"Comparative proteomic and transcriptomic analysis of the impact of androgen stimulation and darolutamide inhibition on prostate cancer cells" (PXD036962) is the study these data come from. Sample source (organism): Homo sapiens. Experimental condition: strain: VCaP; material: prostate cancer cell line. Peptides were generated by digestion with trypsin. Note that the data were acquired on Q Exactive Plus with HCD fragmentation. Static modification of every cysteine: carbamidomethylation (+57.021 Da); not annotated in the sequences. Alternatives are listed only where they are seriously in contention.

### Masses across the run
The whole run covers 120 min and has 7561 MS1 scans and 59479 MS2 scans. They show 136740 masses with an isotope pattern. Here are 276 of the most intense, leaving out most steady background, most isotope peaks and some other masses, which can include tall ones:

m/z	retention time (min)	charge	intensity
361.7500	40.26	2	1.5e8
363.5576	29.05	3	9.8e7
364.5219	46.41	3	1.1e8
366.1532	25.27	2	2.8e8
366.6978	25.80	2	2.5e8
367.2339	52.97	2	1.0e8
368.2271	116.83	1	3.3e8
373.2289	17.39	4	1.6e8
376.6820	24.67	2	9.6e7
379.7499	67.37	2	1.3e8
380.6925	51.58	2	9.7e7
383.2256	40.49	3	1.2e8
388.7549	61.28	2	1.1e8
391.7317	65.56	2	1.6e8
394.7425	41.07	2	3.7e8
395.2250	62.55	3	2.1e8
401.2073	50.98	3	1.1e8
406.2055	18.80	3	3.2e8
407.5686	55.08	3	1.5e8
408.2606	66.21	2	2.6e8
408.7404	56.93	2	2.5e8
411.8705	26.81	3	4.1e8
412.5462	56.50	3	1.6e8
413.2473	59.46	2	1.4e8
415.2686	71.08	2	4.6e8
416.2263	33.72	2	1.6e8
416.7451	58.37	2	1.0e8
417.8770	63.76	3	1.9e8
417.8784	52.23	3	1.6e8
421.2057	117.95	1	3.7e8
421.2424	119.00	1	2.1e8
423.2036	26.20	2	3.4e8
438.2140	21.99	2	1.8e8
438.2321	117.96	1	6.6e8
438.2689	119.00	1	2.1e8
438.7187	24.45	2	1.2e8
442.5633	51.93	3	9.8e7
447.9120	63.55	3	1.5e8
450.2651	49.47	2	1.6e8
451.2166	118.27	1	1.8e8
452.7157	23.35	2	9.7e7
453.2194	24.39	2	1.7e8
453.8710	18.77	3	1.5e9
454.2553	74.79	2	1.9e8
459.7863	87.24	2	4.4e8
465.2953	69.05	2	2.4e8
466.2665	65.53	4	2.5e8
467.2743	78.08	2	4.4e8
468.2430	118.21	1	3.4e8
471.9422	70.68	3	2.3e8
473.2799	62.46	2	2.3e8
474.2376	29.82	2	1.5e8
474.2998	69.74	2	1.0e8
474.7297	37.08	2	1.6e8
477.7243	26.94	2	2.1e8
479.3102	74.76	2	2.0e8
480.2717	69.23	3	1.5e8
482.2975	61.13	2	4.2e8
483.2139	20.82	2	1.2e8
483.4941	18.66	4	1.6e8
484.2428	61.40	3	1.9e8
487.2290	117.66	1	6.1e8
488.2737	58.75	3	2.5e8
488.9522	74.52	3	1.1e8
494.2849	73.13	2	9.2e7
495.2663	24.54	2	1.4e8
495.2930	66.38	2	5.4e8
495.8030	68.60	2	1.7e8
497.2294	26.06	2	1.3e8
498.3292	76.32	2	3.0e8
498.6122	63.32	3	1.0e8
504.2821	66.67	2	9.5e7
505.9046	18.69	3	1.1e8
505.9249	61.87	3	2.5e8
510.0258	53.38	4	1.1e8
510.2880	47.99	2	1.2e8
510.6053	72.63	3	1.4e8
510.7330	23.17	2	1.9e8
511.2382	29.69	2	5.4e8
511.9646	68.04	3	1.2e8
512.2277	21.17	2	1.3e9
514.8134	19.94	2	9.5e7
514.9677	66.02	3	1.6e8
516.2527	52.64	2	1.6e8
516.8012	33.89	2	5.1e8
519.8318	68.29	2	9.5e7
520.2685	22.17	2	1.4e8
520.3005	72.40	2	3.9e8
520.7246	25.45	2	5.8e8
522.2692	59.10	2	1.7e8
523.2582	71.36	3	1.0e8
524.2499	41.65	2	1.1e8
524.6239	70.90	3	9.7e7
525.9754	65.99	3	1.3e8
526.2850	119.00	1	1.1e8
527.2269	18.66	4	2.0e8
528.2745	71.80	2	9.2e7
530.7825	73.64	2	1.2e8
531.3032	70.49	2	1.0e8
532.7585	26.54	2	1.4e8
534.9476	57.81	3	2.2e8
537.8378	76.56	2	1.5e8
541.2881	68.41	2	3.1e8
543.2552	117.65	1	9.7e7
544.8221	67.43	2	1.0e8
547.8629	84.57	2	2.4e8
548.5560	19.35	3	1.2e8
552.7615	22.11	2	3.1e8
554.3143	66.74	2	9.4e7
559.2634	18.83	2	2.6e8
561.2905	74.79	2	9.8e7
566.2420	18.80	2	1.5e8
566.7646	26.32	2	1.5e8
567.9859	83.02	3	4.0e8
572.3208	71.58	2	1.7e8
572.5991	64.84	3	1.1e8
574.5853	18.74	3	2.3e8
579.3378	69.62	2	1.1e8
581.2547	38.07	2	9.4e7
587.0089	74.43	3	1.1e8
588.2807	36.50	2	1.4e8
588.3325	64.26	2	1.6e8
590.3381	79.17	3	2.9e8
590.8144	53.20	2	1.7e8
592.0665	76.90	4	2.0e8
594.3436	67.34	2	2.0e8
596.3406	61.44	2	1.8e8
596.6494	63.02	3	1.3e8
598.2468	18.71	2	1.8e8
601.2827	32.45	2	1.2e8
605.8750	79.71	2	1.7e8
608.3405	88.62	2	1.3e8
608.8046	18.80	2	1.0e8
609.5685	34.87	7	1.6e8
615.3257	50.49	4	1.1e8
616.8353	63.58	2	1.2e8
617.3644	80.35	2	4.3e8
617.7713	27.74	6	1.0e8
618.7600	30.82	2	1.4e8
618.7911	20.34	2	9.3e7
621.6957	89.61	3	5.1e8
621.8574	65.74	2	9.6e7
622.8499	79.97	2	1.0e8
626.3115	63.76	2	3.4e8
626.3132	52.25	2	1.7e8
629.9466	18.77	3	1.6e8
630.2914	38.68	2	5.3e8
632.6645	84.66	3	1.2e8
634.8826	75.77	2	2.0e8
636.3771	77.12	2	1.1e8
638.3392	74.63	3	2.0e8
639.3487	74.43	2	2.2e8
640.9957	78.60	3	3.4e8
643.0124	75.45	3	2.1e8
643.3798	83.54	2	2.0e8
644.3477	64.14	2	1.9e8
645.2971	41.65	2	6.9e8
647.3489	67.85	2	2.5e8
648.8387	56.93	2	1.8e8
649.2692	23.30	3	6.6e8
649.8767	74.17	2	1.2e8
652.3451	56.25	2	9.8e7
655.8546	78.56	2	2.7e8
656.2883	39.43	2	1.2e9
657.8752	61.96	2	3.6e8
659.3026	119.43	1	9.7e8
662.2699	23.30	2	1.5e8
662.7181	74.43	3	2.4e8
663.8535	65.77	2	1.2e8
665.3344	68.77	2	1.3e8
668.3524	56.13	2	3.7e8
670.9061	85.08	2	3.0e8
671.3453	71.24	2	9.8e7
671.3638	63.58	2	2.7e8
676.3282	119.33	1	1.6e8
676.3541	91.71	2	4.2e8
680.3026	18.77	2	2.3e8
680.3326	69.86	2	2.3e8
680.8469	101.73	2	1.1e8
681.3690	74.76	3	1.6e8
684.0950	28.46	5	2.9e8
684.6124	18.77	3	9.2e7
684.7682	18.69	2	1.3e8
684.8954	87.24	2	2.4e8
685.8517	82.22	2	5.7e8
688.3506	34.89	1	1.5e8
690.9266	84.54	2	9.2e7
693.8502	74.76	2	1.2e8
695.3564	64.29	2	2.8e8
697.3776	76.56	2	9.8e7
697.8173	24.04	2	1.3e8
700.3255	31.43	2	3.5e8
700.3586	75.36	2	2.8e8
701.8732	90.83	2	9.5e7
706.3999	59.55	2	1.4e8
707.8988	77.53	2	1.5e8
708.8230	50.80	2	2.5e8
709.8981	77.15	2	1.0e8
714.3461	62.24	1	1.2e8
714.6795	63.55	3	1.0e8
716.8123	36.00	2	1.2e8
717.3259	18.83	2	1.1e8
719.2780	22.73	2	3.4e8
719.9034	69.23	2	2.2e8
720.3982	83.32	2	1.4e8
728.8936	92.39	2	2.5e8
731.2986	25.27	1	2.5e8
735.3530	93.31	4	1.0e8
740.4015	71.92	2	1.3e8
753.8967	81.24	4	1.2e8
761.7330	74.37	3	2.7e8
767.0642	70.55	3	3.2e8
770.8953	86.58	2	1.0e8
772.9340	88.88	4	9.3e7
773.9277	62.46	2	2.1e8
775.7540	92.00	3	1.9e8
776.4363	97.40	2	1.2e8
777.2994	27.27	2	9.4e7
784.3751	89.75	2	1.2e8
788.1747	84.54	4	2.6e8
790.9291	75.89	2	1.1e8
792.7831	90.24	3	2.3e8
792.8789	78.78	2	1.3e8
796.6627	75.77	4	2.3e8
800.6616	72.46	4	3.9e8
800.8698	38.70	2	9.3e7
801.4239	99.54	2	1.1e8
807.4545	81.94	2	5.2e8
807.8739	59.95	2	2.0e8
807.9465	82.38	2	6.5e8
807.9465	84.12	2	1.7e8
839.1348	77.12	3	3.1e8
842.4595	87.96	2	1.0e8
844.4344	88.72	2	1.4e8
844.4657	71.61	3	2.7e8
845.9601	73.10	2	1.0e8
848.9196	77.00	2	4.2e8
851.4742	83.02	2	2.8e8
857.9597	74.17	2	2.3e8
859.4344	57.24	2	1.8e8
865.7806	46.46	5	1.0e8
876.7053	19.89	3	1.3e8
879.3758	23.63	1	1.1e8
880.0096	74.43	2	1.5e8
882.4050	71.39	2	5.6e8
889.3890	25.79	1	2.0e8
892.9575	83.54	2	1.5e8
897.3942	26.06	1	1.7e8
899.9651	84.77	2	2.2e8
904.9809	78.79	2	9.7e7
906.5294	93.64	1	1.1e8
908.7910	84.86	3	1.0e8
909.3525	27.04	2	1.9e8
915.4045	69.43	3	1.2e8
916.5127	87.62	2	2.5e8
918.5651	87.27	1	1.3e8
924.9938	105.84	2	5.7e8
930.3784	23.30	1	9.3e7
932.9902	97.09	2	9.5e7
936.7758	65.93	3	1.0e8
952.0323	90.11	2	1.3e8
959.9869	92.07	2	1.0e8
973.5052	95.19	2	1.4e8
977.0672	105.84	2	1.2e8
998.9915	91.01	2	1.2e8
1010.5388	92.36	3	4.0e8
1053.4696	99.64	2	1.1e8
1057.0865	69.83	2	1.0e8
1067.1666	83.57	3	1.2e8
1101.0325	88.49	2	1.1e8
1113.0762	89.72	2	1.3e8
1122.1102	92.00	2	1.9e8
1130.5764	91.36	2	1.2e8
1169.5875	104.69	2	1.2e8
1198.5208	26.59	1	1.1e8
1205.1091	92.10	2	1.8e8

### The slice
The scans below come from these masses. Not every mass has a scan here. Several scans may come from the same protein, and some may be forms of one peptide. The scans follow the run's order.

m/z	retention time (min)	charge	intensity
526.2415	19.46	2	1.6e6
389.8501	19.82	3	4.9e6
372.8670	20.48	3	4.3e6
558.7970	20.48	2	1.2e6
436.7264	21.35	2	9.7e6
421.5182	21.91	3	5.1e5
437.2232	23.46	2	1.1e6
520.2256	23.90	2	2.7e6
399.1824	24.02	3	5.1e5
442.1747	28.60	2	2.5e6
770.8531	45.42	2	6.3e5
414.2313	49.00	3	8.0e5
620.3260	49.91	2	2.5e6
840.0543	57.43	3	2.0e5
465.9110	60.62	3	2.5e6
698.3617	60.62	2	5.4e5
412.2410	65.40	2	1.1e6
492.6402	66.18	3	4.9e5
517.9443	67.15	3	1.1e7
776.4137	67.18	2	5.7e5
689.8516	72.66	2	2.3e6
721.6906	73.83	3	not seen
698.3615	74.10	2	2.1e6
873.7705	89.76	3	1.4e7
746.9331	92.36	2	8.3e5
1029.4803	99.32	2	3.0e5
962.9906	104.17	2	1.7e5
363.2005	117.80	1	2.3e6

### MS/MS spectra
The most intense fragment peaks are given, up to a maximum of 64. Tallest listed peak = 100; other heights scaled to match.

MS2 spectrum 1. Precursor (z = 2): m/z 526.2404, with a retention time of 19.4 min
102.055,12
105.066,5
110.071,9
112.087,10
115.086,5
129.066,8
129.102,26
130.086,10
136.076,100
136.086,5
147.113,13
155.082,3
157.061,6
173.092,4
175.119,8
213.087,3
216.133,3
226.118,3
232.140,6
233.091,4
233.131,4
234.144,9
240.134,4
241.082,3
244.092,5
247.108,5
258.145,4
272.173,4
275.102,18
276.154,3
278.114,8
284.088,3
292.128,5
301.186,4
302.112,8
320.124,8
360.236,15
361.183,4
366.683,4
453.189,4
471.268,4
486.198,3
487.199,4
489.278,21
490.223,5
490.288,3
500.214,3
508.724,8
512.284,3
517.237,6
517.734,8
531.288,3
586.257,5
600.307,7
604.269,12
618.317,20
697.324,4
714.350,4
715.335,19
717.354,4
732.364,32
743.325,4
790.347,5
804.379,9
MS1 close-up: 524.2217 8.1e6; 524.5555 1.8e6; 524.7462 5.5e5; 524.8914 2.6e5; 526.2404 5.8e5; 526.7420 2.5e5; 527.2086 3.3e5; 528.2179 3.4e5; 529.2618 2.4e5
Peak assignments:
* 175.119 = y1
* 232.140 = y2
* 361.183 = y3
* 517.237 = b5
* 604.269 = b6
* 500.214 = b5-NH3
* 586.257 = b6-H2O
* 517.734 = p-NH3²⁺
* 102.055 = imm. E
* 112.087 = imm. R-NH3
Possible identities:
1. REGSSSSEGR	0.90
Source protein: Splicing factor, arginine/serine-rich 19 (SCAF1, Q9H7N4)

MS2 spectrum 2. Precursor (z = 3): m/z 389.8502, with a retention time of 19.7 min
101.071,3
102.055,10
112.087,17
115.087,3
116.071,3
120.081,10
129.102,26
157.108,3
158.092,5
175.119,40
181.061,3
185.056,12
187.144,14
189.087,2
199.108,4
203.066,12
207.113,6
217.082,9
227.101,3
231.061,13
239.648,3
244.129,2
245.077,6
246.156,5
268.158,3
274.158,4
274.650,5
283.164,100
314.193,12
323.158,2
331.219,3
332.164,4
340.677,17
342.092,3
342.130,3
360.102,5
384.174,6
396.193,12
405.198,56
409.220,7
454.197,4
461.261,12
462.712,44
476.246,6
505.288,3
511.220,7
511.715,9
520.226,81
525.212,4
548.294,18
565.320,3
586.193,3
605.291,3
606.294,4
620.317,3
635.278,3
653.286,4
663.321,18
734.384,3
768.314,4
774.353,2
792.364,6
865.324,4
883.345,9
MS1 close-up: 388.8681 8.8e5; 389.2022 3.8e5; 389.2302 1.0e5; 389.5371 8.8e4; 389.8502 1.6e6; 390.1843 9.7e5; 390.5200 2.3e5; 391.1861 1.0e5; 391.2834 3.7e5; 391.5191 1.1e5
Peak assignments:
* 175.119 = y1
* 331.219 = y2
* 239.648 = y3²⁺
* 565.320 = y4
* 283.164 = y4²⁺
* 340.677 = y5²⁺
* 405.198 = y6²⁺
* 462.712 = y7²⁺
* 520.226 = y8²⁺
* 244.129 = b2
* 157.108 = y1-H2O
* 158.092 = y1-NH3
* 314.193 = y2-NH3
* 461.261 = y3-NH3
* 548.294 = y4-NH3
* 274.158 = y4-H2O²⁺
* 274.650 = y4-NH3²⁺
* 663.321 = y5-NH3
* 332.164 = y5-NH3²⁺
* 792.364 = y6-NH3
* 396.193 = y6-H2O²⁺
* 454.197 = y7-NH3²⁺
* 511.220 = y8-H2O²⁺
* 511.715 = y8-NH3²⁺
* 227.101 = b2-NH3
* 342.130 = b3-NH3
* 586.193 = b5-NH3
* 384.174 = p-NH3³⁺
* 185.056 = internal-DS-H2O
* 203.066 = internal-DS
* 217.082 = internal-DE-CO
* 231.061 = internal-DD
* 245.077 = internal-DE
* 342.092 = internal-DDE-H2O
* 360.102 = internal-DDE
* 102.055 = imm. E
* 112.087 = imm. R-NH3
* 120.081 = imm. F
Possible identities:
1. KDDEDSFRR	0.99
Source protein: 5'-3' exoribonuclease 2 (XRN2, Q9H0D6)

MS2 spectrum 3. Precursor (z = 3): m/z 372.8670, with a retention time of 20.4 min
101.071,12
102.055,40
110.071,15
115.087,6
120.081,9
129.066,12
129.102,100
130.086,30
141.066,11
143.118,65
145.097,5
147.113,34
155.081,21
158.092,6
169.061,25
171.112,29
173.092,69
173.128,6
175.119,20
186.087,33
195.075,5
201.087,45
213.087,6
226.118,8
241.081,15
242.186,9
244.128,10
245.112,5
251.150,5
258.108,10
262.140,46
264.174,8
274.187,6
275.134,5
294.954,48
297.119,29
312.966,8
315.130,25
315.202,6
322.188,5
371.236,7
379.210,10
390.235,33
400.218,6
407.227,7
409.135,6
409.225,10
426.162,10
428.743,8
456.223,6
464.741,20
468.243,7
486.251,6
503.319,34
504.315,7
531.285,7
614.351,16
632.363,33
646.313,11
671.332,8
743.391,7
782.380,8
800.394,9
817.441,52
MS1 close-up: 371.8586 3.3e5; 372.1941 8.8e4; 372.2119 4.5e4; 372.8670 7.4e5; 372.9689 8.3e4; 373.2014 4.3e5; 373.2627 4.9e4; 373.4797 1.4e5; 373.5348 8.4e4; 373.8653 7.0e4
Peak assignments:
* 147.113 = y1
* 262.140 = y2
* 390.235 = y3
* 503.319 = y4
* 632.363 = y5
* 817.441 = y7
* 409.225 = y7²⁺
* 171.112 = b2
* 129.102 = y1-H2O
* 130.086 = y1-NH3
* 244.128 = y2-H2O
* 245.112 = y2-NH3
* 614.351 = y5-H2O
* 743.391 = y6-NH3
* 400.218 = y7-H2O²⁺
* 464.741 = y8-H2O²⁺
* 143.118 = a2
* 258.108 = internal-AEG
* 297.119 = internal-EGQ-H2O
* 315.130 = internal-EGQ
* 101.071 = imm. Q
* 102.055 = imm. E
Possible identities:
1. VAEGQELKDK	0.99
Source protein: Delta(14)-sterol reductase TM7SF2 (TM7SF2, O76062)

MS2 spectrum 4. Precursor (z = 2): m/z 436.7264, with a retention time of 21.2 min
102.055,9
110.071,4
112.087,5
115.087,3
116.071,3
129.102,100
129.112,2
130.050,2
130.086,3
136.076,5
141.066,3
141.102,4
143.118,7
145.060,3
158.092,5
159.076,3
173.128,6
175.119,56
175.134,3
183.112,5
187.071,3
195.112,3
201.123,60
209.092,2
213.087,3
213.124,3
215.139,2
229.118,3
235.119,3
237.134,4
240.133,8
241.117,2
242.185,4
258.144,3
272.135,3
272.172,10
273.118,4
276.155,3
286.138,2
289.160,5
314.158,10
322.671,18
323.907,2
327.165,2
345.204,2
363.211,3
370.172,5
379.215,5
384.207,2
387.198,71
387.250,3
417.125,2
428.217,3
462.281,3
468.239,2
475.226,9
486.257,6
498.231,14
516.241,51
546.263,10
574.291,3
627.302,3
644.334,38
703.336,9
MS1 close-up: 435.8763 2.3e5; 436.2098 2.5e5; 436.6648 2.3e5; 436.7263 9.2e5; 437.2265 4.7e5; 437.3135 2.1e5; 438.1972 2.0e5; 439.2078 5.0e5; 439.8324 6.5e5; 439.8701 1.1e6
Peak assignments:
* 175.119 = y1
* 387.198 = y3
* 516.241 = y4
* 644.334 = y5
* 322.671 = y5²⁺
* 379.215 = y6²⁺
* 229.118 = b2
* 486.257 = b4
* 158.092 = y1-NH3
* 272.135 = y2-H2O
* 273.118 = y2-NH3
* 370.172 = y3-NH3
* 498.231 = y4-H2O
* 627.302 = y5-NH3
* 314.158 = y5-NH3²⁺
* 468.239 = b4-H2O
* 235.119 = b4-NH3²⁺
* 201.123 = a2
* 428.217 = p-NH3²⁺
* 213.087 = internal-PD
* 240.133 = internal-KE-H2O
* 242.185 = internal-LK
* 258.144 = internal-KE
* 102.055 = imm. E
* 112.087 = imm. R-NH3
* 129.112 = imm. R
Possible identities:
1. DLKEPDR	0.99
Source protein: Squalene monooxygenase (SQLE, Q14534)

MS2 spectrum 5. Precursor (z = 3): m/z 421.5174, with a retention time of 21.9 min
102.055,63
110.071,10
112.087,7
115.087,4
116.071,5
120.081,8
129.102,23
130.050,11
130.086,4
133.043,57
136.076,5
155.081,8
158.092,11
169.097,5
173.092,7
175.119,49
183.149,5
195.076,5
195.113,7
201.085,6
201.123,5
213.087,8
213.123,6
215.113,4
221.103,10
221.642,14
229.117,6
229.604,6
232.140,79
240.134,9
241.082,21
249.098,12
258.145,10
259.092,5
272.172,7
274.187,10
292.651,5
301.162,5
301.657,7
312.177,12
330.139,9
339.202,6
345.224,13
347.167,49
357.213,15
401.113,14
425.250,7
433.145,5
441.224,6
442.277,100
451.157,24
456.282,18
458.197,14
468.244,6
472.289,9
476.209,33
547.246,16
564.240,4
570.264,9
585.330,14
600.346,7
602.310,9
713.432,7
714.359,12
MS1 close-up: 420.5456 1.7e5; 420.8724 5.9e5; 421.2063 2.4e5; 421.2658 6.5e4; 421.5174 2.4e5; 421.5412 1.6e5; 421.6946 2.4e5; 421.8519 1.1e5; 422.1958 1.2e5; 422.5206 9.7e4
Peak assignments:
* 175.119 = y1
* 312.177 = y2
* 441.224 = y3
* 570.264 = y4
* 249.098 = b2
* 451.157 = b4
* 564.240 = b5
* 158.092 = y1-NH3
* 433.145 = b4-H2O
* 221.103 = a2
* 102.055 = imm. E
* 110.071 = imm. H
* 112.087 = imm. R-NH3
Possible identities:
1. (pyro)-QHSDLEEEHR	0.99
Source protein: Golgi integral membrane protein 4 (GOLIM4, O00461)

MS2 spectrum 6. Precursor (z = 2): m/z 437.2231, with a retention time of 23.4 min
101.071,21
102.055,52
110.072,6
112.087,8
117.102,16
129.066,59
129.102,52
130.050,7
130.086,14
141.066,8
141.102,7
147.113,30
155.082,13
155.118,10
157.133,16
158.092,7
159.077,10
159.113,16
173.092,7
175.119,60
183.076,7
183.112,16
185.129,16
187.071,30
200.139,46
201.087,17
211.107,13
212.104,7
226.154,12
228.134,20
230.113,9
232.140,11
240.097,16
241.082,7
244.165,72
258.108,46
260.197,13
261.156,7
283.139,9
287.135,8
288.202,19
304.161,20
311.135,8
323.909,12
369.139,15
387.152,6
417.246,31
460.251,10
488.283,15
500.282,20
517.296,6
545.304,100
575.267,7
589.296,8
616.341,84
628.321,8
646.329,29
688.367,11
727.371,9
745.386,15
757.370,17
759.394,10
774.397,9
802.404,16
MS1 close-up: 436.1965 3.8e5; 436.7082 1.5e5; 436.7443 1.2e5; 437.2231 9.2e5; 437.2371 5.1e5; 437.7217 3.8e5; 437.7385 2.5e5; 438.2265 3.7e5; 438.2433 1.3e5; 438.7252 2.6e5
Peak assignments:
* 175.119 = y1
* 304.161 = y2
* 417.246 = y3
* 488.283 = y4
* 545.304 = y5
* 616.341 = y6
* 745.386 = y7
* 802.404 = y8
* 129.066 = b2
* 258.108 = b3
* 158.092 = y1-NH3
* 287.135 = y2-NH3
* 727.371 = y7-H2O
* 240.097 = b3-H2O
* 311.135 = b4-H2O
* 101.071 = a2
* 230.113 = a3
* 157.133 = internal-AI-CO
* 159.077 = internal-GE-CO
* 173.092 = internal-EA-CO
* 183.076 = internal-EA-H2O
* 185.129 = internal-AI
* 187.071 = internal-GE
* 201.087 = internal-EA
* 102.055 = imm. E
* 112.087 = imm. R-NH3
Possible identities:
1. AGEAGAIER	0.99
Source protein: Chaperone Ric-8B (RIC8B, Q9NVN3)

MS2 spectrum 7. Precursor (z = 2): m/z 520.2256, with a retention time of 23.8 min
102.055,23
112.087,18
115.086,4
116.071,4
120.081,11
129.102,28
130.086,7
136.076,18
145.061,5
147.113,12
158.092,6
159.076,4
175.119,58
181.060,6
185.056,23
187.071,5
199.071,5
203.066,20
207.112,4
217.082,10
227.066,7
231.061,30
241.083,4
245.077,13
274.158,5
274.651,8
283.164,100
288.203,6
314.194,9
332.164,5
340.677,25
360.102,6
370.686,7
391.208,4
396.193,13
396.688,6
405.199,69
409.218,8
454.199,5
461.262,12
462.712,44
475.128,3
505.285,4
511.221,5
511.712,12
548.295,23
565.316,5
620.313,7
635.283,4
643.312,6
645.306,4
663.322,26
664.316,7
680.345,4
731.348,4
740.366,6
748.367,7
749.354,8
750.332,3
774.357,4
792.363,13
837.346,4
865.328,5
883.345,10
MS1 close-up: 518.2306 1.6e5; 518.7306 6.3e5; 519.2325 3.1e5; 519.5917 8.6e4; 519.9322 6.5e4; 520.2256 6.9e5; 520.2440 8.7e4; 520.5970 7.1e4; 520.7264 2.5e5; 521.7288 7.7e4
Relative to scan 2, this peptide measures about 128.09 Da lighter. Shared peaks include scan 2's y1, y4, y4²⁺, y5²⁺, y6²⁺ and y7²⁺.
Peak assignments:
* 175.119 = y1
* 565.316 = y4
* 283.164 = y4²⁺
* 680.345 = y5
* 340.677 = y5²⁺
* 405.199 = y6²⁺
* 462.712 = y7²⁺
* 231.061 = b2
* 360.102 = b3
* 475.128 = b4
* 865.328 = b7
* 158.092 = y1-NH3
* 314.194 = y2-NH3
* 461.262 = y3-NH3
* 548.295 = y4-NH3
* 274.158 = y4-H2O²⁺
* 274.651 = y4-NH3²⁺
* 663.322 = y5-NH3
* 332.164 = y5-NH3²⁺
* 792.363 = y6-NH3
* 396.193 = y6-H2O²⁺
* 396.688 = y6-NH3²⁺
* 454.199 = y7-NH3²⁺
* 203.066 = a2
* 511.221 = p-H2O²⁺
* 511.712 = p-NH3²⁺
* 217.082 = internal-DE-CO
* 227.066 = internal-DE-H2O
* 245.077 = internal-DE
* 391.208 = internal-SFR
* 102.055 = imm. E
* 112.087 = imm. R-NH3
* 120.081 = imm. F
Possible identities:
1. DDEDSFRR	0.95
Source protein: 5'-3' exoribonuclease 2 (XRN2, Q9H0D6)

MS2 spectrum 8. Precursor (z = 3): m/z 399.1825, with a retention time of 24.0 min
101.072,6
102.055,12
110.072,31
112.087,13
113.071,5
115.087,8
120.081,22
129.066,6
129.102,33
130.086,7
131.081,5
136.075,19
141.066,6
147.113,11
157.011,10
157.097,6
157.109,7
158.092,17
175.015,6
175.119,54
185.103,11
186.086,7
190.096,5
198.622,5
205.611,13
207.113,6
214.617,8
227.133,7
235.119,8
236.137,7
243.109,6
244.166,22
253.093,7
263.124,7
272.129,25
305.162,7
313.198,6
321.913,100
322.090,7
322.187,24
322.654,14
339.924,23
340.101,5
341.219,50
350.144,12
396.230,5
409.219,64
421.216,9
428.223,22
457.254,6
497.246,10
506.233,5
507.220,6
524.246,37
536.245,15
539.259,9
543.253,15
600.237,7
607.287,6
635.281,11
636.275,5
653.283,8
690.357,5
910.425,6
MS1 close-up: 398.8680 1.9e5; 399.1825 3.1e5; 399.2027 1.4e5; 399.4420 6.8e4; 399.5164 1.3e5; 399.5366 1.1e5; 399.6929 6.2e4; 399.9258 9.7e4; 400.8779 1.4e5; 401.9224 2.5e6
Peak assignments:
* 175.119 = y1
* 322.187 = y2
* 409.219 = y3
* 524.246 = y4
* 653.283 = y5
* 185.103 = b1
* 313.198 = b2
* 428.223 = b3
* 214.617 = b3²⁺
* 543.253 = b4
* 272.129 = b4²⁺
* 158.092 = y1-NH3
* 305.162 = y2-NH3
* 506.233 = y4-H2O
* 507.220 = y4-NH3
* 635.281 = y5-H2O
* 205.611 = b3-H2O²⁺
* 263.124 = b4-H2O²⁺
* 157.109 = a1
* 102.055 = imm. E
* 112.087 = imm. R-NH3
* 120.081 = imm. F
Possible identities:
1. (fo)-RKDDEDSFR	0.85
2. none of these	0.15
Source protein: 5'-3' exoribonuclease 2 (XRN2, Q9H0D6)

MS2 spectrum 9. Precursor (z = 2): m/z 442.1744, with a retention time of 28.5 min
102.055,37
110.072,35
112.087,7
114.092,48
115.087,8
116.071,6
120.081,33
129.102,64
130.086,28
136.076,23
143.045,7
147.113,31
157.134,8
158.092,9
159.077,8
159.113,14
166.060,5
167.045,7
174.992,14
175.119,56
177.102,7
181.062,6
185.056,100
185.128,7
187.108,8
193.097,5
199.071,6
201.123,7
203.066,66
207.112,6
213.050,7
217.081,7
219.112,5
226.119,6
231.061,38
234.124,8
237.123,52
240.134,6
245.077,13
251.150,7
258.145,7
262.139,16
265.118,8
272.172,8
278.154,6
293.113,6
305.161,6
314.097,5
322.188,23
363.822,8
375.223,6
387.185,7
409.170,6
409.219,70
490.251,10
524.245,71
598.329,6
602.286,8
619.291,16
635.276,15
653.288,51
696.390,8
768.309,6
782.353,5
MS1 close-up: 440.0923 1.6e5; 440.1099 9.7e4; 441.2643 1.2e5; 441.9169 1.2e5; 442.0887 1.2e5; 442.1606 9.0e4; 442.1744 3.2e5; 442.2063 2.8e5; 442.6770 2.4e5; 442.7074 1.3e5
Compared with scan 7, this peptide measures about 156.10 Da lighter. Shared peaks include that scan's b2 and y1. Shifted by that mass: scan 7's y4 to 409.219 (y3 here), y5 to 524.245 (y4 here).
Peak assignments:
* 175.119 = y1
* 322.188 = y2
* 409.219 = y3
* 524.245 = y4
* 653.288 = y5
* 768.309 = y6
* 231.061 = b2
* 158.092 = y1-NH3
* 305.161 = y2-NH3
* 635.276 = y5-H2O
* 213.050 = b2-H2O
* 203.066 = a2
* 102.055 = imm. E
* 112.087 = imm. R-NH3
* 120.081 = imm. F
Possible identities:
1. DDEDSFR	0.99
Source protein: 5'-3' exoribonuclease 2 (XRN2, Q9H0D6)

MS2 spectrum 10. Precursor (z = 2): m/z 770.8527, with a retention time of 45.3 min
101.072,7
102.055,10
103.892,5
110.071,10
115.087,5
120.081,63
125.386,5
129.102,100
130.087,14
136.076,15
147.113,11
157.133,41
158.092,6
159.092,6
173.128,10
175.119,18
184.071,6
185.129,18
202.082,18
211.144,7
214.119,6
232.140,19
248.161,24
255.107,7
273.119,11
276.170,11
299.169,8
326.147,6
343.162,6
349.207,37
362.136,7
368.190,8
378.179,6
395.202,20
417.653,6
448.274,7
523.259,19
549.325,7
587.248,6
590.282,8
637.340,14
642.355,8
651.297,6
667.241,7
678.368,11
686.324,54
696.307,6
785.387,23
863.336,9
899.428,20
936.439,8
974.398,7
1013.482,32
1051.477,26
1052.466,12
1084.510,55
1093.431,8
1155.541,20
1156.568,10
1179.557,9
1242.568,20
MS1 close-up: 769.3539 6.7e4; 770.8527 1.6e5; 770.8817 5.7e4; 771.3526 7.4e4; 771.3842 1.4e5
Peak assignments:
* 147.113 = y1
* 248.161 = y2
* 349.207 = y3
* 448.274 = y4
* 549.325 = y5
* 678.368 = y6
* 936.439 = y8
* 1051.477 = y9
* 1179.557 = y10
* 590.282 = y10²⁺
* 362.136 = b3
* 863.336 = b7
* 1093.431 = b9
* 129.102 = y1-H2O
* 130.087 = y1-NH3
* 395.202 = y7-H2O²⁺
* 587.248 = b5-H2O
* 102.055 = imm. E
* 120.081 = imm. F
Possible identities:
1. (fo)-GEFKDEEETVTTK	0.80
2. none of these	0.20
Source protein: Clathrin interactor 1 (CLINT1, Q14677), if the peptide is right

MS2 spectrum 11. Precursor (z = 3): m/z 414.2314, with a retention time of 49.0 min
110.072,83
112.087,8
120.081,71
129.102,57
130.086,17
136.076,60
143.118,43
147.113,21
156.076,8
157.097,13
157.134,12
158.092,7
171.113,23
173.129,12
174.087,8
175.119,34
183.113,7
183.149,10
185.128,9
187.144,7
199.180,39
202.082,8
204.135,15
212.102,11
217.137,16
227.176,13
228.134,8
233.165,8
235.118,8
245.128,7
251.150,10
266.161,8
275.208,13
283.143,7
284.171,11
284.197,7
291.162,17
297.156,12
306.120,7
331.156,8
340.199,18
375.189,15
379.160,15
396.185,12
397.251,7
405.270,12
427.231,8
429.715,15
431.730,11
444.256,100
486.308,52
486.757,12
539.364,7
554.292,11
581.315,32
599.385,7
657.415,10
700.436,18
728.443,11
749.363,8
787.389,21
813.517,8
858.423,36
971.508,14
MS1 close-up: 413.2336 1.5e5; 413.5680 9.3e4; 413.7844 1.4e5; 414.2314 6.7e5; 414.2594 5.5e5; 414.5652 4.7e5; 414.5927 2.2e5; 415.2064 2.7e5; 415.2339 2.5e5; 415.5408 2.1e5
Peak assignments:
* 175.119 = y1
* 444.256 = y4
* 581.315 = y5
* 291.162 = y5²⁺
* 858.423 = y7
* 429.715 = y7²⁺
* 971.508 = y8
* 157.097 = b2
* 158.092 = y1-NH3
* 427.231 = y4-NH3
* 129.102 = a2
* 284.197 = internal-GIL
* 110.072 = imm. H
* 112.087 = imm. R-NH3
Possible identities:
1. VGILSW(kyn)HPTAR	0.90
Source protein: Coronin-6 (CORO6, Q6QEF8)

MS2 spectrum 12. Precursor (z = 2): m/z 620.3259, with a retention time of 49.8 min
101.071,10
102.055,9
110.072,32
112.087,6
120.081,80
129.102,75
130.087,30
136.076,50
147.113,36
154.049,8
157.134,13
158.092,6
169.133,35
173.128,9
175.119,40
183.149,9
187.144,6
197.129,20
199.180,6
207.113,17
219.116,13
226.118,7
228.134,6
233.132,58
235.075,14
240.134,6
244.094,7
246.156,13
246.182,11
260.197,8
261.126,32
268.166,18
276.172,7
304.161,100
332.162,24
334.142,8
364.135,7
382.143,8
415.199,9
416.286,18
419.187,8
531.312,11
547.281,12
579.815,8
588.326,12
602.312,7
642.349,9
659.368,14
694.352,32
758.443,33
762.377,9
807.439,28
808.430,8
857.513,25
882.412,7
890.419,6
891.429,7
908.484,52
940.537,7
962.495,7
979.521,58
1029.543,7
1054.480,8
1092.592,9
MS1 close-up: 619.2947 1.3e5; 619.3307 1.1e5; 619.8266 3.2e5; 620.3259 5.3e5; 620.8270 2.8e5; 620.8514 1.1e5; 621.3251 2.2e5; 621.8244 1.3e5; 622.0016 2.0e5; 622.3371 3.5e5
Peak assignments:
* 175.119 = y1
* 304.161 = y2
* 419.187 = y3
* 547.281 = y4
* 694.352 = y5
* 807.439 = y6
* 908.484 = y7
* 979.521 = y8
* 261.126 = b2
* 332.162 = b3
* 158.092 = y1-NH3
* 962.495 = y8-NH3
* 197.129 = b2-CH4SO
* 268.166 = b3-CH4SO
* 415.199 = b4-H2O
* 233.132 = a2
* 588.326 = p-CH4SO²⁺
* 276.172 = internal-FK
* 102.055 = imm. E
* 112.087 = imm. R-NH3
* 120.081 = imm. F
Possible identities:
1. M(ox)LATLFKDER	0.99
Source protein: COP9 signalosome complex subunit 4 (COPS4, Q9BT78)

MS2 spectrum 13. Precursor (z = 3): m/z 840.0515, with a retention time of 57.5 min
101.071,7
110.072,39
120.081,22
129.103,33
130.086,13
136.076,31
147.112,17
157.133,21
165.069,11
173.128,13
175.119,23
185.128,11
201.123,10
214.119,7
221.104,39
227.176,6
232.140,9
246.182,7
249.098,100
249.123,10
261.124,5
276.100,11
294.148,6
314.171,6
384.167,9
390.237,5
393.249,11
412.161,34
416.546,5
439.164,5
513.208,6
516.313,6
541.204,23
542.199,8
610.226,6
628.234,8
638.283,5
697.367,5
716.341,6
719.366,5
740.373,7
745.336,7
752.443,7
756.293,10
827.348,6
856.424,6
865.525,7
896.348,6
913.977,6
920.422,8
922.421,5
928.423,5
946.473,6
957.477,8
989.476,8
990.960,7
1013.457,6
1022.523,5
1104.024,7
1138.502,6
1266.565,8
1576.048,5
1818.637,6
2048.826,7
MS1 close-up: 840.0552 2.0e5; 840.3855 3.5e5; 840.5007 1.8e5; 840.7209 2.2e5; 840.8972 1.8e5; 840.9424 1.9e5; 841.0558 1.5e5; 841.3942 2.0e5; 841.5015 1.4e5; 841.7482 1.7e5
Peak assignments:
* 147.112 = y1
* 246.182 = y2
* 393.249 = y3
* 920.422 = y7
* 989.476 = y18²⁺
* 249.098 = b2
* 412.161 = b3
* 541.204 = b4
* 628.234 = b5
* 756.293 = b7
* 129.103 = y1-H2O
* 130.086 = y1-NH3
* 719.366 = y6-CH4SO
* 856.424 = y7-CH4SO
* 957.477 = y18-CH4SO²⁺
* 610.226 = b5-H2O
* 896.348 = b9-H2O
* 221.104 = a2
* 384.167 = a3
* 513.208 = a4
* 173.128 = internal-SL-CO
* 201.123 = internal-SL
* 276.100 = internal-M(ox)Q
* 101.071 = imm. Q
* 110.072 = imm. H
* 120.081 = imm. F
* 136.076 = imm. Y
Possible identities:
1. (pyro)-QHYESGAASFHSLSLHM(ox)QDFVK	0.90
Source protein: Prenylcysteine oxidase 1-like (PCYOX1L, Q8NBM8)

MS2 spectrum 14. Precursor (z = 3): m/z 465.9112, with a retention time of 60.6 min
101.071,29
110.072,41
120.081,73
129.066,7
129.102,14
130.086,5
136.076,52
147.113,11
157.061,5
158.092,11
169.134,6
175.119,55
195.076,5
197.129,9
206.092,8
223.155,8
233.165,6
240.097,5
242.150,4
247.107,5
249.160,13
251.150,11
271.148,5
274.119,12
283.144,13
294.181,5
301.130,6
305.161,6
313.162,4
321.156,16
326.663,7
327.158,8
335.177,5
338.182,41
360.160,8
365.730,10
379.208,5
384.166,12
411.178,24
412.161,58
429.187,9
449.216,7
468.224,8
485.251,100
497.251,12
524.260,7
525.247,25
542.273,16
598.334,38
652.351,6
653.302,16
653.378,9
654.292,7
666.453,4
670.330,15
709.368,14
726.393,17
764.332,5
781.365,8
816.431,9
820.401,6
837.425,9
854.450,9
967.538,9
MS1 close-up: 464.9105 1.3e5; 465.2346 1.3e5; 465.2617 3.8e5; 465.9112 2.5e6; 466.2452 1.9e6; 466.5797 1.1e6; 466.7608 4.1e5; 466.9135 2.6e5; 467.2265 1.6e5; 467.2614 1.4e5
Peak assignments:
* 175.119 = y1
* 338.182 = y2
* 485.251 = y3
* 598.334 = y4
* 726.393 = y5
* 854.450 = y6
* 967.538 = y7
* 429.187 = b3
* 542.273 = b4
* 670.330 = b5
* 158.092 = y1-NH3
* 321.156 = y2-NH3
* 468.224 = y3-NH3
* 709.368 = y5-NH3
* 837.425 = y6-NH3
* 274.119 = b2-H2O
* 411.178 = b3-H2O
* 412.161 = b3-NH3
* 206.092 = b3-H2O²⁺
* 524.260 = b4-H2O
* 525.247 = b4-NH3
* 653.302 = b5-NH3
* 326.663 = b5-H2O²⁺
* 327.158 = b5-NH3²⁺
* 781.365 = b6-NH3
* 101.071 = a1
* 223.155 = internal-HL-CO
* 242.150 = internal-LQ
* 251.150 = internal-HL
* 301.130 = internal-YH
* 379.208 = internal-HLQ
* 110.072 = imm. H
* 120.081 = imm. F
* 136.076 = imm. Y
Possible identities:
1. QYHLQQLFYR	0.99
Source protein: Zinc transporter ZIP6 (SLC39A6, Q13433)

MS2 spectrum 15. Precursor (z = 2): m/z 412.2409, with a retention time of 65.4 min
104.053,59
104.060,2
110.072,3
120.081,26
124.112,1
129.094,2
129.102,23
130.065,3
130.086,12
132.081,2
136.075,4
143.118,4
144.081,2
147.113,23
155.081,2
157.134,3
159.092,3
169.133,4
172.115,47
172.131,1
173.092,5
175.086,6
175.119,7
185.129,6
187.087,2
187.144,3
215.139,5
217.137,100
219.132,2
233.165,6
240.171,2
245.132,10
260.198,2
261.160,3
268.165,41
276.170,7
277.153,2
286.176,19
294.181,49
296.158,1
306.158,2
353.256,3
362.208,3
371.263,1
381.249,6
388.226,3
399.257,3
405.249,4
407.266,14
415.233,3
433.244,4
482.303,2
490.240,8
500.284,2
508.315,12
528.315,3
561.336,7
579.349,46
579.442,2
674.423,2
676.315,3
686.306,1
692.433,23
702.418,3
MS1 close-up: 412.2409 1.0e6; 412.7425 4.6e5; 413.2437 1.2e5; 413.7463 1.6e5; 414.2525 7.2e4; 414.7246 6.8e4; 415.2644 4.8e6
Peak assignments:
* 147.113 = y1
* 294.181 = y2
* 407.266 = y3
* 508.315 = y4
* 579.349 = y5
* 692.433 = y6
* 245.132 = b2
* 129.102 = y1-H2O
* 130.086 = y1-NH3
* 276.170 = y2-H2O
* 277.153 = y2-NH3
* 561.336 = y5-H2O
* 674.423 = y6-H2O
* 217.137 = a2
* 155.081 = internal-AT-H2O
* 157.134 = internal-LA-CO
* 173.092 = internal-AT
* 185.129 = internal-LA
* 187.144 = internal-TL-CO
* 215.139 = internal-TL
* 233.165 = internal-LF-CO
* 261.160 = internal-LF
* 268.165 = internal-LAT-H2O
* 286.176 = internal-LAT
* 362.208 = internal-TLF
* 399.257 = internal-LATL
* 433.244 = internal-ATLF
* 104.053 = imm. M
* 120.081 = imm. F
Possible identities:
1. MLATLFK	0.99
Source protein: COP9 signalosome complex subunit 4 (COPS4, Q9BT78)

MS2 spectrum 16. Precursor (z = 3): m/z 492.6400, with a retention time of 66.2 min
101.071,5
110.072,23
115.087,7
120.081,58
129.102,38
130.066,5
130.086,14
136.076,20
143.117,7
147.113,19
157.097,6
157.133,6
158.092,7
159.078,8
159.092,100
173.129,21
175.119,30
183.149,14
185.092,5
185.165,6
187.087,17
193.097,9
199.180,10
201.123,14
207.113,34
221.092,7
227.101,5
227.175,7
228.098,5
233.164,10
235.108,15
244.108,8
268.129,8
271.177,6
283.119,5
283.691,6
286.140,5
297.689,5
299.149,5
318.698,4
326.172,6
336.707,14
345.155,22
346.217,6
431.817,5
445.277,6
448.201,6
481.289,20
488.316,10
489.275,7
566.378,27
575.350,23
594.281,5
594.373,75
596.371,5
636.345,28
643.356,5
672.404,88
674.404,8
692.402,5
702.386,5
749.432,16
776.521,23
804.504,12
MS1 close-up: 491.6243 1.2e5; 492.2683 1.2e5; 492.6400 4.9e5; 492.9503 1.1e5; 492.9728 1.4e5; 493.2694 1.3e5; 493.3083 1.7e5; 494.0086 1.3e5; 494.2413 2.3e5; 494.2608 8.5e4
Peak assignments:
* 175.119 = y1
* 488.316 = y4
* 575.350 = y5
* 672.404 = y6
* 336.707 = y6²⁺
* 481.289 = b4
* 594.373 = b5
* 297.689 = b5²⁺
* 346.217 = b6²⁺
* 804.504 = b7
* 158.092 = y1-NH3
* 271.177 = y2-NH3
* 674.404 = b6-NH3
* 566.378 = a5
* 268.129 = internal-PST-H2O
* 286.140 = internal-PST
Possible identities:
1. IRPNLPIPSTVLR	0.99
Source protein: Zinc finger protein 318 (ZNF318, Q5VUA4)

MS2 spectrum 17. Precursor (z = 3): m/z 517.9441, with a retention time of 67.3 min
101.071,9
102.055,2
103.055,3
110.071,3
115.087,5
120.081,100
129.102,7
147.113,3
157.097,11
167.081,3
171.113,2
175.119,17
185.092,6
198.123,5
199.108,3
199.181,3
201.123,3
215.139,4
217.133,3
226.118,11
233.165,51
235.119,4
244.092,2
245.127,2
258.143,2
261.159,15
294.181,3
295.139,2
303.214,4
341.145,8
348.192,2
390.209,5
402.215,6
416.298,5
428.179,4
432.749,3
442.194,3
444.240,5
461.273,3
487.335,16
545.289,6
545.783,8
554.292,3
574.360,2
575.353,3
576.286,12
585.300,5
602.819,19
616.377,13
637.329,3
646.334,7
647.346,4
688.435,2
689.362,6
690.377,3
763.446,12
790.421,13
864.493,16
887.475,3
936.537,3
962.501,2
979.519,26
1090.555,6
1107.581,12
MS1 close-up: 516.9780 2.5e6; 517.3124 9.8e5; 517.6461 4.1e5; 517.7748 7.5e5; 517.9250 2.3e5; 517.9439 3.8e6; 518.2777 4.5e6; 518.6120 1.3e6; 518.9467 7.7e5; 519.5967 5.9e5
Peak assignments:
* 175.119 = y1
* 303.214 = y2
* 416.298 = y3
* 487.335 = y4
* 616.377 = y5
* 763.446 = y6
* 864.493 = y7
* 432.749 = y7²⁺
* 979.519 = y8
* 1107.581 = y9
* 554.292 = y9²⁺
* 602.819 = y10²⁺
* 402.215 = y10³⁺
* 646.334 = y11²⁺
* 261.159 = b2
* 348.192 = b3
* 689.362 = b12²⁺
* 962.501 = y8-NH3
* 1090.555 = y9-NH3
* 545.289 = y9-H2O²⁺
* 545.783 = y9-NH3²⁺
* 637.329 = y11-H2O²⁺
* 233.165 = a2
* 157.097 = internal-SP-CO
* 167.081 = internal-SP-H2O
* 185.092 = internal-SP
* 198.123 = internal-PQ-CO
* 201.123 = internal-LS
* 226.118 = internal-PQ
* 244.092 = internal-QD
* 341.145 = internal-PQD
* 428.179 = internal-SPQD
* 442.194 = internal-PQDT
* 101.071 = imm. Q
* 102.055 = imm. E
* 120.081 = imm. F
Possible identities:
1. FLSPQDTFEALKR	0.99
Source protein: RNA-binding protein 12 (RBM12, Q9NTZ6)

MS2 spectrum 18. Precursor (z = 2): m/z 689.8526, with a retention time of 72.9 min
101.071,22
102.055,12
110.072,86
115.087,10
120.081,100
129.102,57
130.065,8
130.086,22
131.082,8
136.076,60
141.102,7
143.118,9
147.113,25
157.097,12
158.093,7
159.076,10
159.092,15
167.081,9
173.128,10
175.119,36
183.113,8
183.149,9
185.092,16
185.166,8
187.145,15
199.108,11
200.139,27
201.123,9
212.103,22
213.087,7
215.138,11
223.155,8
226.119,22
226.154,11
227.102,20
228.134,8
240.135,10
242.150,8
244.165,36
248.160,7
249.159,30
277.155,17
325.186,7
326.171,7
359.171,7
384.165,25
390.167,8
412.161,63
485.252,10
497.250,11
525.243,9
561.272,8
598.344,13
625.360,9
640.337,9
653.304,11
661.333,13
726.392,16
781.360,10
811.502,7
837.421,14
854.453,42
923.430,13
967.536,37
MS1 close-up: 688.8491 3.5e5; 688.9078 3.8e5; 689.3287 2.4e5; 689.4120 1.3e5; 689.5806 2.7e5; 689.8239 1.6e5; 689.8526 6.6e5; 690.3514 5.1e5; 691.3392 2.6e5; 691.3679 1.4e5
Relative to scan 14, the neutral mass is about 17.02 Da lighter. The peaks in common include scan 14's y1, y3, y5, y6 and y7. Shifted by that mass: scan 14's b3 to 412.161, b4 to 525.243, b5 to 653.304.
Peak assignments:
* 175.119 = y1
* 485.252 = y3
* 726.392 = y5
* 854.453 = y6
* 967.536 = y7
* 412.161 = b3
* 525.243 = b4
* 653.304 = b5
* 781.360 = b6
* 158.093 = y1-NH3
* 837.421 = y6-NH3
* 384.165 = a3
* 497.250 = a4
* 242.150 = internal-LQ
* 101.071 = imm. Q
* 110.072 = imm. H
* 120.081 = imm. F
* 136.076 = imm. Y
Possible identities:
1. (pyro)-QYHLQQLFYR	0.90
Source protein: Zinc transporter ZIP6 (SLC39A6, Q13433)

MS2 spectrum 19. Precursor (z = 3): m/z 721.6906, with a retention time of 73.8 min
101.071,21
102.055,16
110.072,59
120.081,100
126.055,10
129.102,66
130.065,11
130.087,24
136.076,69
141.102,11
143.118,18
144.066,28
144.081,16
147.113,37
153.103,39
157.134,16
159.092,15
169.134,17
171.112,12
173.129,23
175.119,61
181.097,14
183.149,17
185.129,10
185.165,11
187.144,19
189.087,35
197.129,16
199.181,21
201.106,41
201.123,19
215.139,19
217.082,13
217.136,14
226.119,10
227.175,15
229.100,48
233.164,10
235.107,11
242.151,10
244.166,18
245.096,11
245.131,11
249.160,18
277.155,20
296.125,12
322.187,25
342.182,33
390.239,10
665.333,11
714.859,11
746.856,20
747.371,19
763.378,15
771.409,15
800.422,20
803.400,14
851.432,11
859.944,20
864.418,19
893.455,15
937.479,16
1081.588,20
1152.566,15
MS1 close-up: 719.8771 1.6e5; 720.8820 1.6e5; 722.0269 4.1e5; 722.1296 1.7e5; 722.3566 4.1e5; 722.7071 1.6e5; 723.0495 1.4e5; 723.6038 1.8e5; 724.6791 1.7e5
Peak assignments:
* 175.119 = y1
* 763.378 = y6
* 864.418 = y7
* 665.333 = y11²⁺
* 746.856 = y12²⁺
* 803.400 = y13²⁺
* 859.944 = y14²⁺
* 217.082 = b2
* 800.422 = y7-CH4SO
* 937.479 = y8-CH4SO
* 1152.566 = y10-CH4SO
* 714.859 = y12-CH4SO²⁺
* 771.409 = y13-CH4SO²⁺
* 851.432 = y14-NH3²⁺
* 296.125 = b3-H2O
* 189.087 = a2
* 342.182 = internal-PML
* 390.239 = internal-LLY
* 101.071 = imm. Q
* 102.055 = imm. E
* 110.072 = imm. H
* 136.076 = imm. Y
Possible identities:
1. DTPMLLYLNTHTALEQM(ox)R	0.90
Source protein: Polyribonucleotide 5'-hydroxyl-kinase Clp1 (CLP1, Q92989)

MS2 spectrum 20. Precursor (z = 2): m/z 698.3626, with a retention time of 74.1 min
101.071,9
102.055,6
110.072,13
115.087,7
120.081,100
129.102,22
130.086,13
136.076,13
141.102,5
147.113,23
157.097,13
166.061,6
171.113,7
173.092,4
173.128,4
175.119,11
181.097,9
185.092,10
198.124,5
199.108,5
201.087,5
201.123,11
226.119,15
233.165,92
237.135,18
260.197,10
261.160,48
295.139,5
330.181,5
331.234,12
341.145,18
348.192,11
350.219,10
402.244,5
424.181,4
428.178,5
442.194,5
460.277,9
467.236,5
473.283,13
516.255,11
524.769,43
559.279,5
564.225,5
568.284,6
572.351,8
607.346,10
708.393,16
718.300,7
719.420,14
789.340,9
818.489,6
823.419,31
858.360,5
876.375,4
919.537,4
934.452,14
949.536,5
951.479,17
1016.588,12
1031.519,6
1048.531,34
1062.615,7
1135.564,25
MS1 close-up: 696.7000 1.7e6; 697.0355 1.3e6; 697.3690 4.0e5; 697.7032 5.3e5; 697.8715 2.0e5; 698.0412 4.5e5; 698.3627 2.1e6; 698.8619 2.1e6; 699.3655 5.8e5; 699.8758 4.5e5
Compared with scan 17, the neutral mass is about 156.10 Da lighter. Recurring here: scan 17's b2 and b3. Moved by the same mass: scan 17's y2 to 147.113 (y1 here), y3 to 260.197 (y2 here), y4 to 331.234 (y3 here), y5 to 460.277 (y4 here), y6 to 607.346 (y5 here).
Peak assignments:
* 147.113 = y1
* 260.197 = y2
* 331.234 = y3
* 460.277 = y4
* 607.346 = y5
* 708.393 = y6
* 823.419 = y7
* 951.479 = y8
* 1048.531 = y9
* 524.769 = y9²⁺
* 1135.564 = y10
* 568.284 = y10²⁺
* 261.160 = b2
* 348.192 = b3
* 129.102 = y1-H2O
* 130.086 = y1-NH3
* 934.452 = y8-NH3
* 467.236 = y8-H2O²⁺
* 516.255 = y9-NH3²⁺
* 559.279 = y10-H2O²⁺
* 330.181 = b3-H2O
* 233.165 = a2
* 157.097 = internal-SP-CO
* 173.092 = internal-EA-CO
* 173.128 = internal-LS-CO
* 185.092 = internal-SP
* 198.124 = internal-PQ-CO
* 201.087 = internal-EA
* 201.123 = internal-LS
* 226.119 = internal-PQ
* 341.145 = internal-PQD
* 428.178 = internal-SPQD
* 442.194 = internal-PQDT
* 718.300 = internal-PQDTFE
* 101.071 = imm. Q
* 102.055 = imm. E
* 120.081 = imm. F
Possible identities:
1. FLSPQDTFEALK	0.99
Source protein: RNA-binding protein 12 (RBM12, Q9NTZ6)
Looks chimeric with: IKAEYEGDGIPTVFVAVAGR/3 at m/z 698.04, with y1 175.119, y4 402.244, y5 473.283, y6 572.351, y7 719.420, y8 818.489, y9 919.537, y10 1016.588

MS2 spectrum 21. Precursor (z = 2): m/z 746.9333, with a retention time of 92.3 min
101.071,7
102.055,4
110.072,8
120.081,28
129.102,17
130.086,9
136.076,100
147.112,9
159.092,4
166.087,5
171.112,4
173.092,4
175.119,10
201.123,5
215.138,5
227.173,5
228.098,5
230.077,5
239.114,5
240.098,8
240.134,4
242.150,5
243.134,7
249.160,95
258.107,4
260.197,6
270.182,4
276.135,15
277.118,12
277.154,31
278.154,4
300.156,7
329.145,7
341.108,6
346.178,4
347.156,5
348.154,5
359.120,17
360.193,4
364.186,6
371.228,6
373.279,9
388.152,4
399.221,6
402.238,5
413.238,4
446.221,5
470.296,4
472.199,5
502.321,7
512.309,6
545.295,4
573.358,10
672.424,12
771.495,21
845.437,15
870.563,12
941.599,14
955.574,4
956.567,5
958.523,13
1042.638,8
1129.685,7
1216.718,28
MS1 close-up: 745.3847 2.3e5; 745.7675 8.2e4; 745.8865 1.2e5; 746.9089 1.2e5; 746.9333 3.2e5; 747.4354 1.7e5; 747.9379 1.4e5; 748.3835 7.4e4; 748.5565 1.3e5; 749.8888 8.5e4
Peak assignments:
* 147.112 = y1
* 260.197 = y2
* 373.279 = y3
* 502.321 = y4
* 573.358 = y5
* 672.424 = y6
* 771.495 = y7
* 870.563 = y8
* 941.599 = y9
* 1042.638 = y10
* 1129.685 = y11
* 1216.718 = y12
* 277.154 = b2
* 364.186 = b3
* 129.102 = y1-H2O
* 130.086 = y1-NH3
* 346.178 = b3-H2O
* 249.160 = a2
* 171.112 = internal-AV
* 173.092 = internal-TA
* 201.123 = internal-LS
* 215.138 = internal-EL-CO
* 227.173 = internal-LL
* 243.134 = internal-EL
* 270.182 = internal-AVV
* 300.156 = internal-VAE
* 347.156 = internal-SSTA
* 371.228 = internal-TAVV
* 399.221 = internal-VVAE
* 413.238 = internal-VAEL
* 102.055 = imm. E
* 136.076 = imm. Y
Possible identities:
1. YLSSTAVVVAELLK	0.99
Source protein: UDP-N-acetylglucosamine transporter (SLC35A3, Q9Y2D2)

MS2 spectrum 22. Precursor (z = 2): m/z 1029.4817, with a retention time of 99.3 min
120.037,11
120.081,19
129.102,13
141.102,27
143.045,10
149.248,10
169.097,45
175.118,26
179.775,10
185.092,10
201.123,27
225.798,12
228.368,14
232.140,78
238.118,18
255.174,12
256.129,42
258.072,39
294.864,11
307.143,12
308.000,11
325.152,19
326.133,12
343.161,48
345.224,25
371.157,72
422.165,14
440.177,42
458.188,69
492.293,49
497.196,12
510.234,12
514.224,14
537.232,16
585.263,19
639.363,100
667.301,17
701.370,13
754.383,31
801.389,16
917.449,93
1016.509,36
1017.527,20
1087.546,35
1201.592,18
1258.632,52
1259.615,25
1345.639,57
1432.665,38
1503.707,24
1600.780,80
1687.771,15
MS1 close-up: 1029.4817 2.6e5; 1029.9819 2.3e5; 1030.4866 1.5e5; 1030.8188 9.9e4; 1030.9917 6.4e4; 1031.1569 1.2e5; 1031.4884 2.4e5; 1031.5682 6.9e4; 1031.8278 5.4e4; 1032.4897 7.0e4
Peak assignments:
* 175.118 = y1
* 232.140 = y2
* 345.224 = y3
* 492.293 = y4
* 639.363 = y5
* 754.383 = y6
* 917.449 = y7
* 1016.509 = y8
* 1087.546 = y9
* 1201.592 = y10
* 1258.632 = y11
* 1345.639 = y12
* 1432.665 = y13
* 1503.707 = y14
* 1600.780 = y15
* 143.045 = b1
* 258.072 = b2
* 371.157 = b3
* 458.188 = b4
* 440.177 = b4-H2O
* 537.232 = b5-H2O
* 343.161 = a3
* 141.102 = internal-PA-CO
* 169.097 = internal-PA
* 185.092 = internal-SP
* 201.123 = internal-LS
* 238.118 = internal-SPA-H2O
* 256.129 = internal-SPA
* 514.224 = internal-PASSGN
* 120.081 = imm. F
Possible identities:
1. (fo)-NDLSPASSGNAVYDFFIGR	0.85
2. none of these	0.15
Source protein: Delta(14)-sterol reductase LBR (LBR, Q14739)

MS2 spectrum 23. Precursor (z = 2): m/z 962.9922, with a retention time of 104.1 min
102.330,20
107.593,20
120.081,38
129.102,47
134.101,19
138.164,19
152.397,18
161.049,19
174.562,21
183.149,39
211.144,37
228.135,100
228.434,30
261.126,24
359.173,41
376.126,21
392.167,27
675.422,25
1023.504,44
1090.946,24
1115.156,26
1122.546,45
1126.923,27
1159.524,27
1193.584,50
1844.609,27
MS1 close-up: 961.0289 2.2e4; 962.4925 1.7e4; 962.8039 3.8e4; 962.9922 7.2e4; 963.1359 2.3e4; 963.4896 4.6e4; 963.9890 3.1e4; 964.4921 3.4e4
Peak assignments:
* 1023.504 = y9
* 1122.546 = y10
* 1193.584 = y11
* 228.135 = b2
* 359.173 = b3
* 129.102 = y1-H2O
* 392.167 = internal-MIM(ox)
* 120.081 = imm. F
Possible identities:
1. VQMIM(ox)LAVGEVEDSIFK	0.90
Source protein: 5'-3' exoribonuclease 2 (XRN2, Q9H0D6)

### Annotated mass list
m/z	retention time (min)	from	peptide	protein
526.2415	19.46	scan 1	REGSSSSEGR	SCAF1
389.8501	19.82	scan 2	KDDEDSFRR	XRN2
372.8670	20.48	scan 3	VAEGQELKDK	TM7SF2
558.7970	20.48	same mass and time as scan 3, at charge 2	VAEGQELKDK	TM7SF2
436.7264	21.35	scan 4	DLKEPDR	SQLE
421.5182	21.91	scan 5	(pyro)-QHSDLEEEHR	GOLIM4
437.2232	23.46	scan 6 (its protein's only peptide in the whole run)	AGEAGAIER	RIC8B (rests on one peptide)
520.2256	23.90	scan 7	DDEDSFRR	XRN2
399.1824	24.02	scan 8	(fo)-RKDDEDSFR	XRN2
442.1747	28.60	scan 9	DDEDSFR	XRN2
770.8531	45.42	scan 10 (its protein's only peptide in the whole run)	(fo)-GEFKDEEETVTTK (uncertain)	CLINT1, if the peptide is right (rests on one peptide)
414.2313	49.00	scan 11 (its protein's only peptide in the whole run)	VGILSW(kyn)HPTAR	CORO6 (rests on one peptide)
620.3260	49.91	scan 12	M(ox)LATLFKDER	COPS4
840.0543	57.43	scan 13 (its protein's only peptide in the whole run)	(pyro)-QHYESGAASFHSLSLHM(ox)QDFVK	PCYOX1L (rests on one peptide)
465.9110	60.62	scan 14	QYHLQQLFYR	SLC39A6
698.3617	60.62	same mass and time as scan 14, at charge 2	QYHLQQLFYR	SLC39A6
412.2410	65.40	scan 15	MLATLFK	COPS4
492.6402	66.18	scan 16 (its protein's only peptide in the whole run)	IRPNLPIPSTVLR	ZNF318 (rests on one peptide)
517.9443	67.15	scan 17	FLSPQDTFEALKR	RBM12
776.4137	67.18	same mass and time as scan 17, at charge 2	FLSPQDTFEALKR	RBM12
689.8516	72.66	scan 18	(pyro)-QYHLQQLFYR	SLC39A6
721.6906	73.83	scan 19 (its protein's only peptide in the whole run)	DTPMLLYLNTHTALEQM(ox)R	CLP1 (rests on one peptide)
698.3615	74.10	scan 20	FLSPQDTFEALK	RBM12
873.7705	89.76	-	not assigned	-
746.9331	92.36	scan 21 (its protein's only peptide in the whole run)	YLSSTAVVVAELLK	SLC35A3 (rests on one peptide)
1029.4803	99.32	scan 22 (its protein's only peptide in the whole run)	(fo)-NDLSPASSGNAVYDFFIGR	LBR (rests on one peptide)
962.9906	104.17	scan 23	VQMIM(ox)LAVGEVEDSIFK	XRN2
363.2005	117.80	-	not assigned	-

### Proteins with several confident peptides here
- Scans 2, 7, 8, 9 and 23: 5 peptides of 5'-3' exoribonuclease 2 (XRN2, Q9H0D6). These scans cover residues 389-405 and 407-416 of its 950 residues.
- Scans 12 and 15: 2 peptides of COP9 signalosome complex subunit 4 (COPS4, Q9BT78). These scans cover residues 245-254 of its 406 residues.
- Scans 17 and 20: 2 peptides of RNA-binding protein 12 (RBM12, Q9NTZ6). These scans cover residues 350-362 of its 932 residues.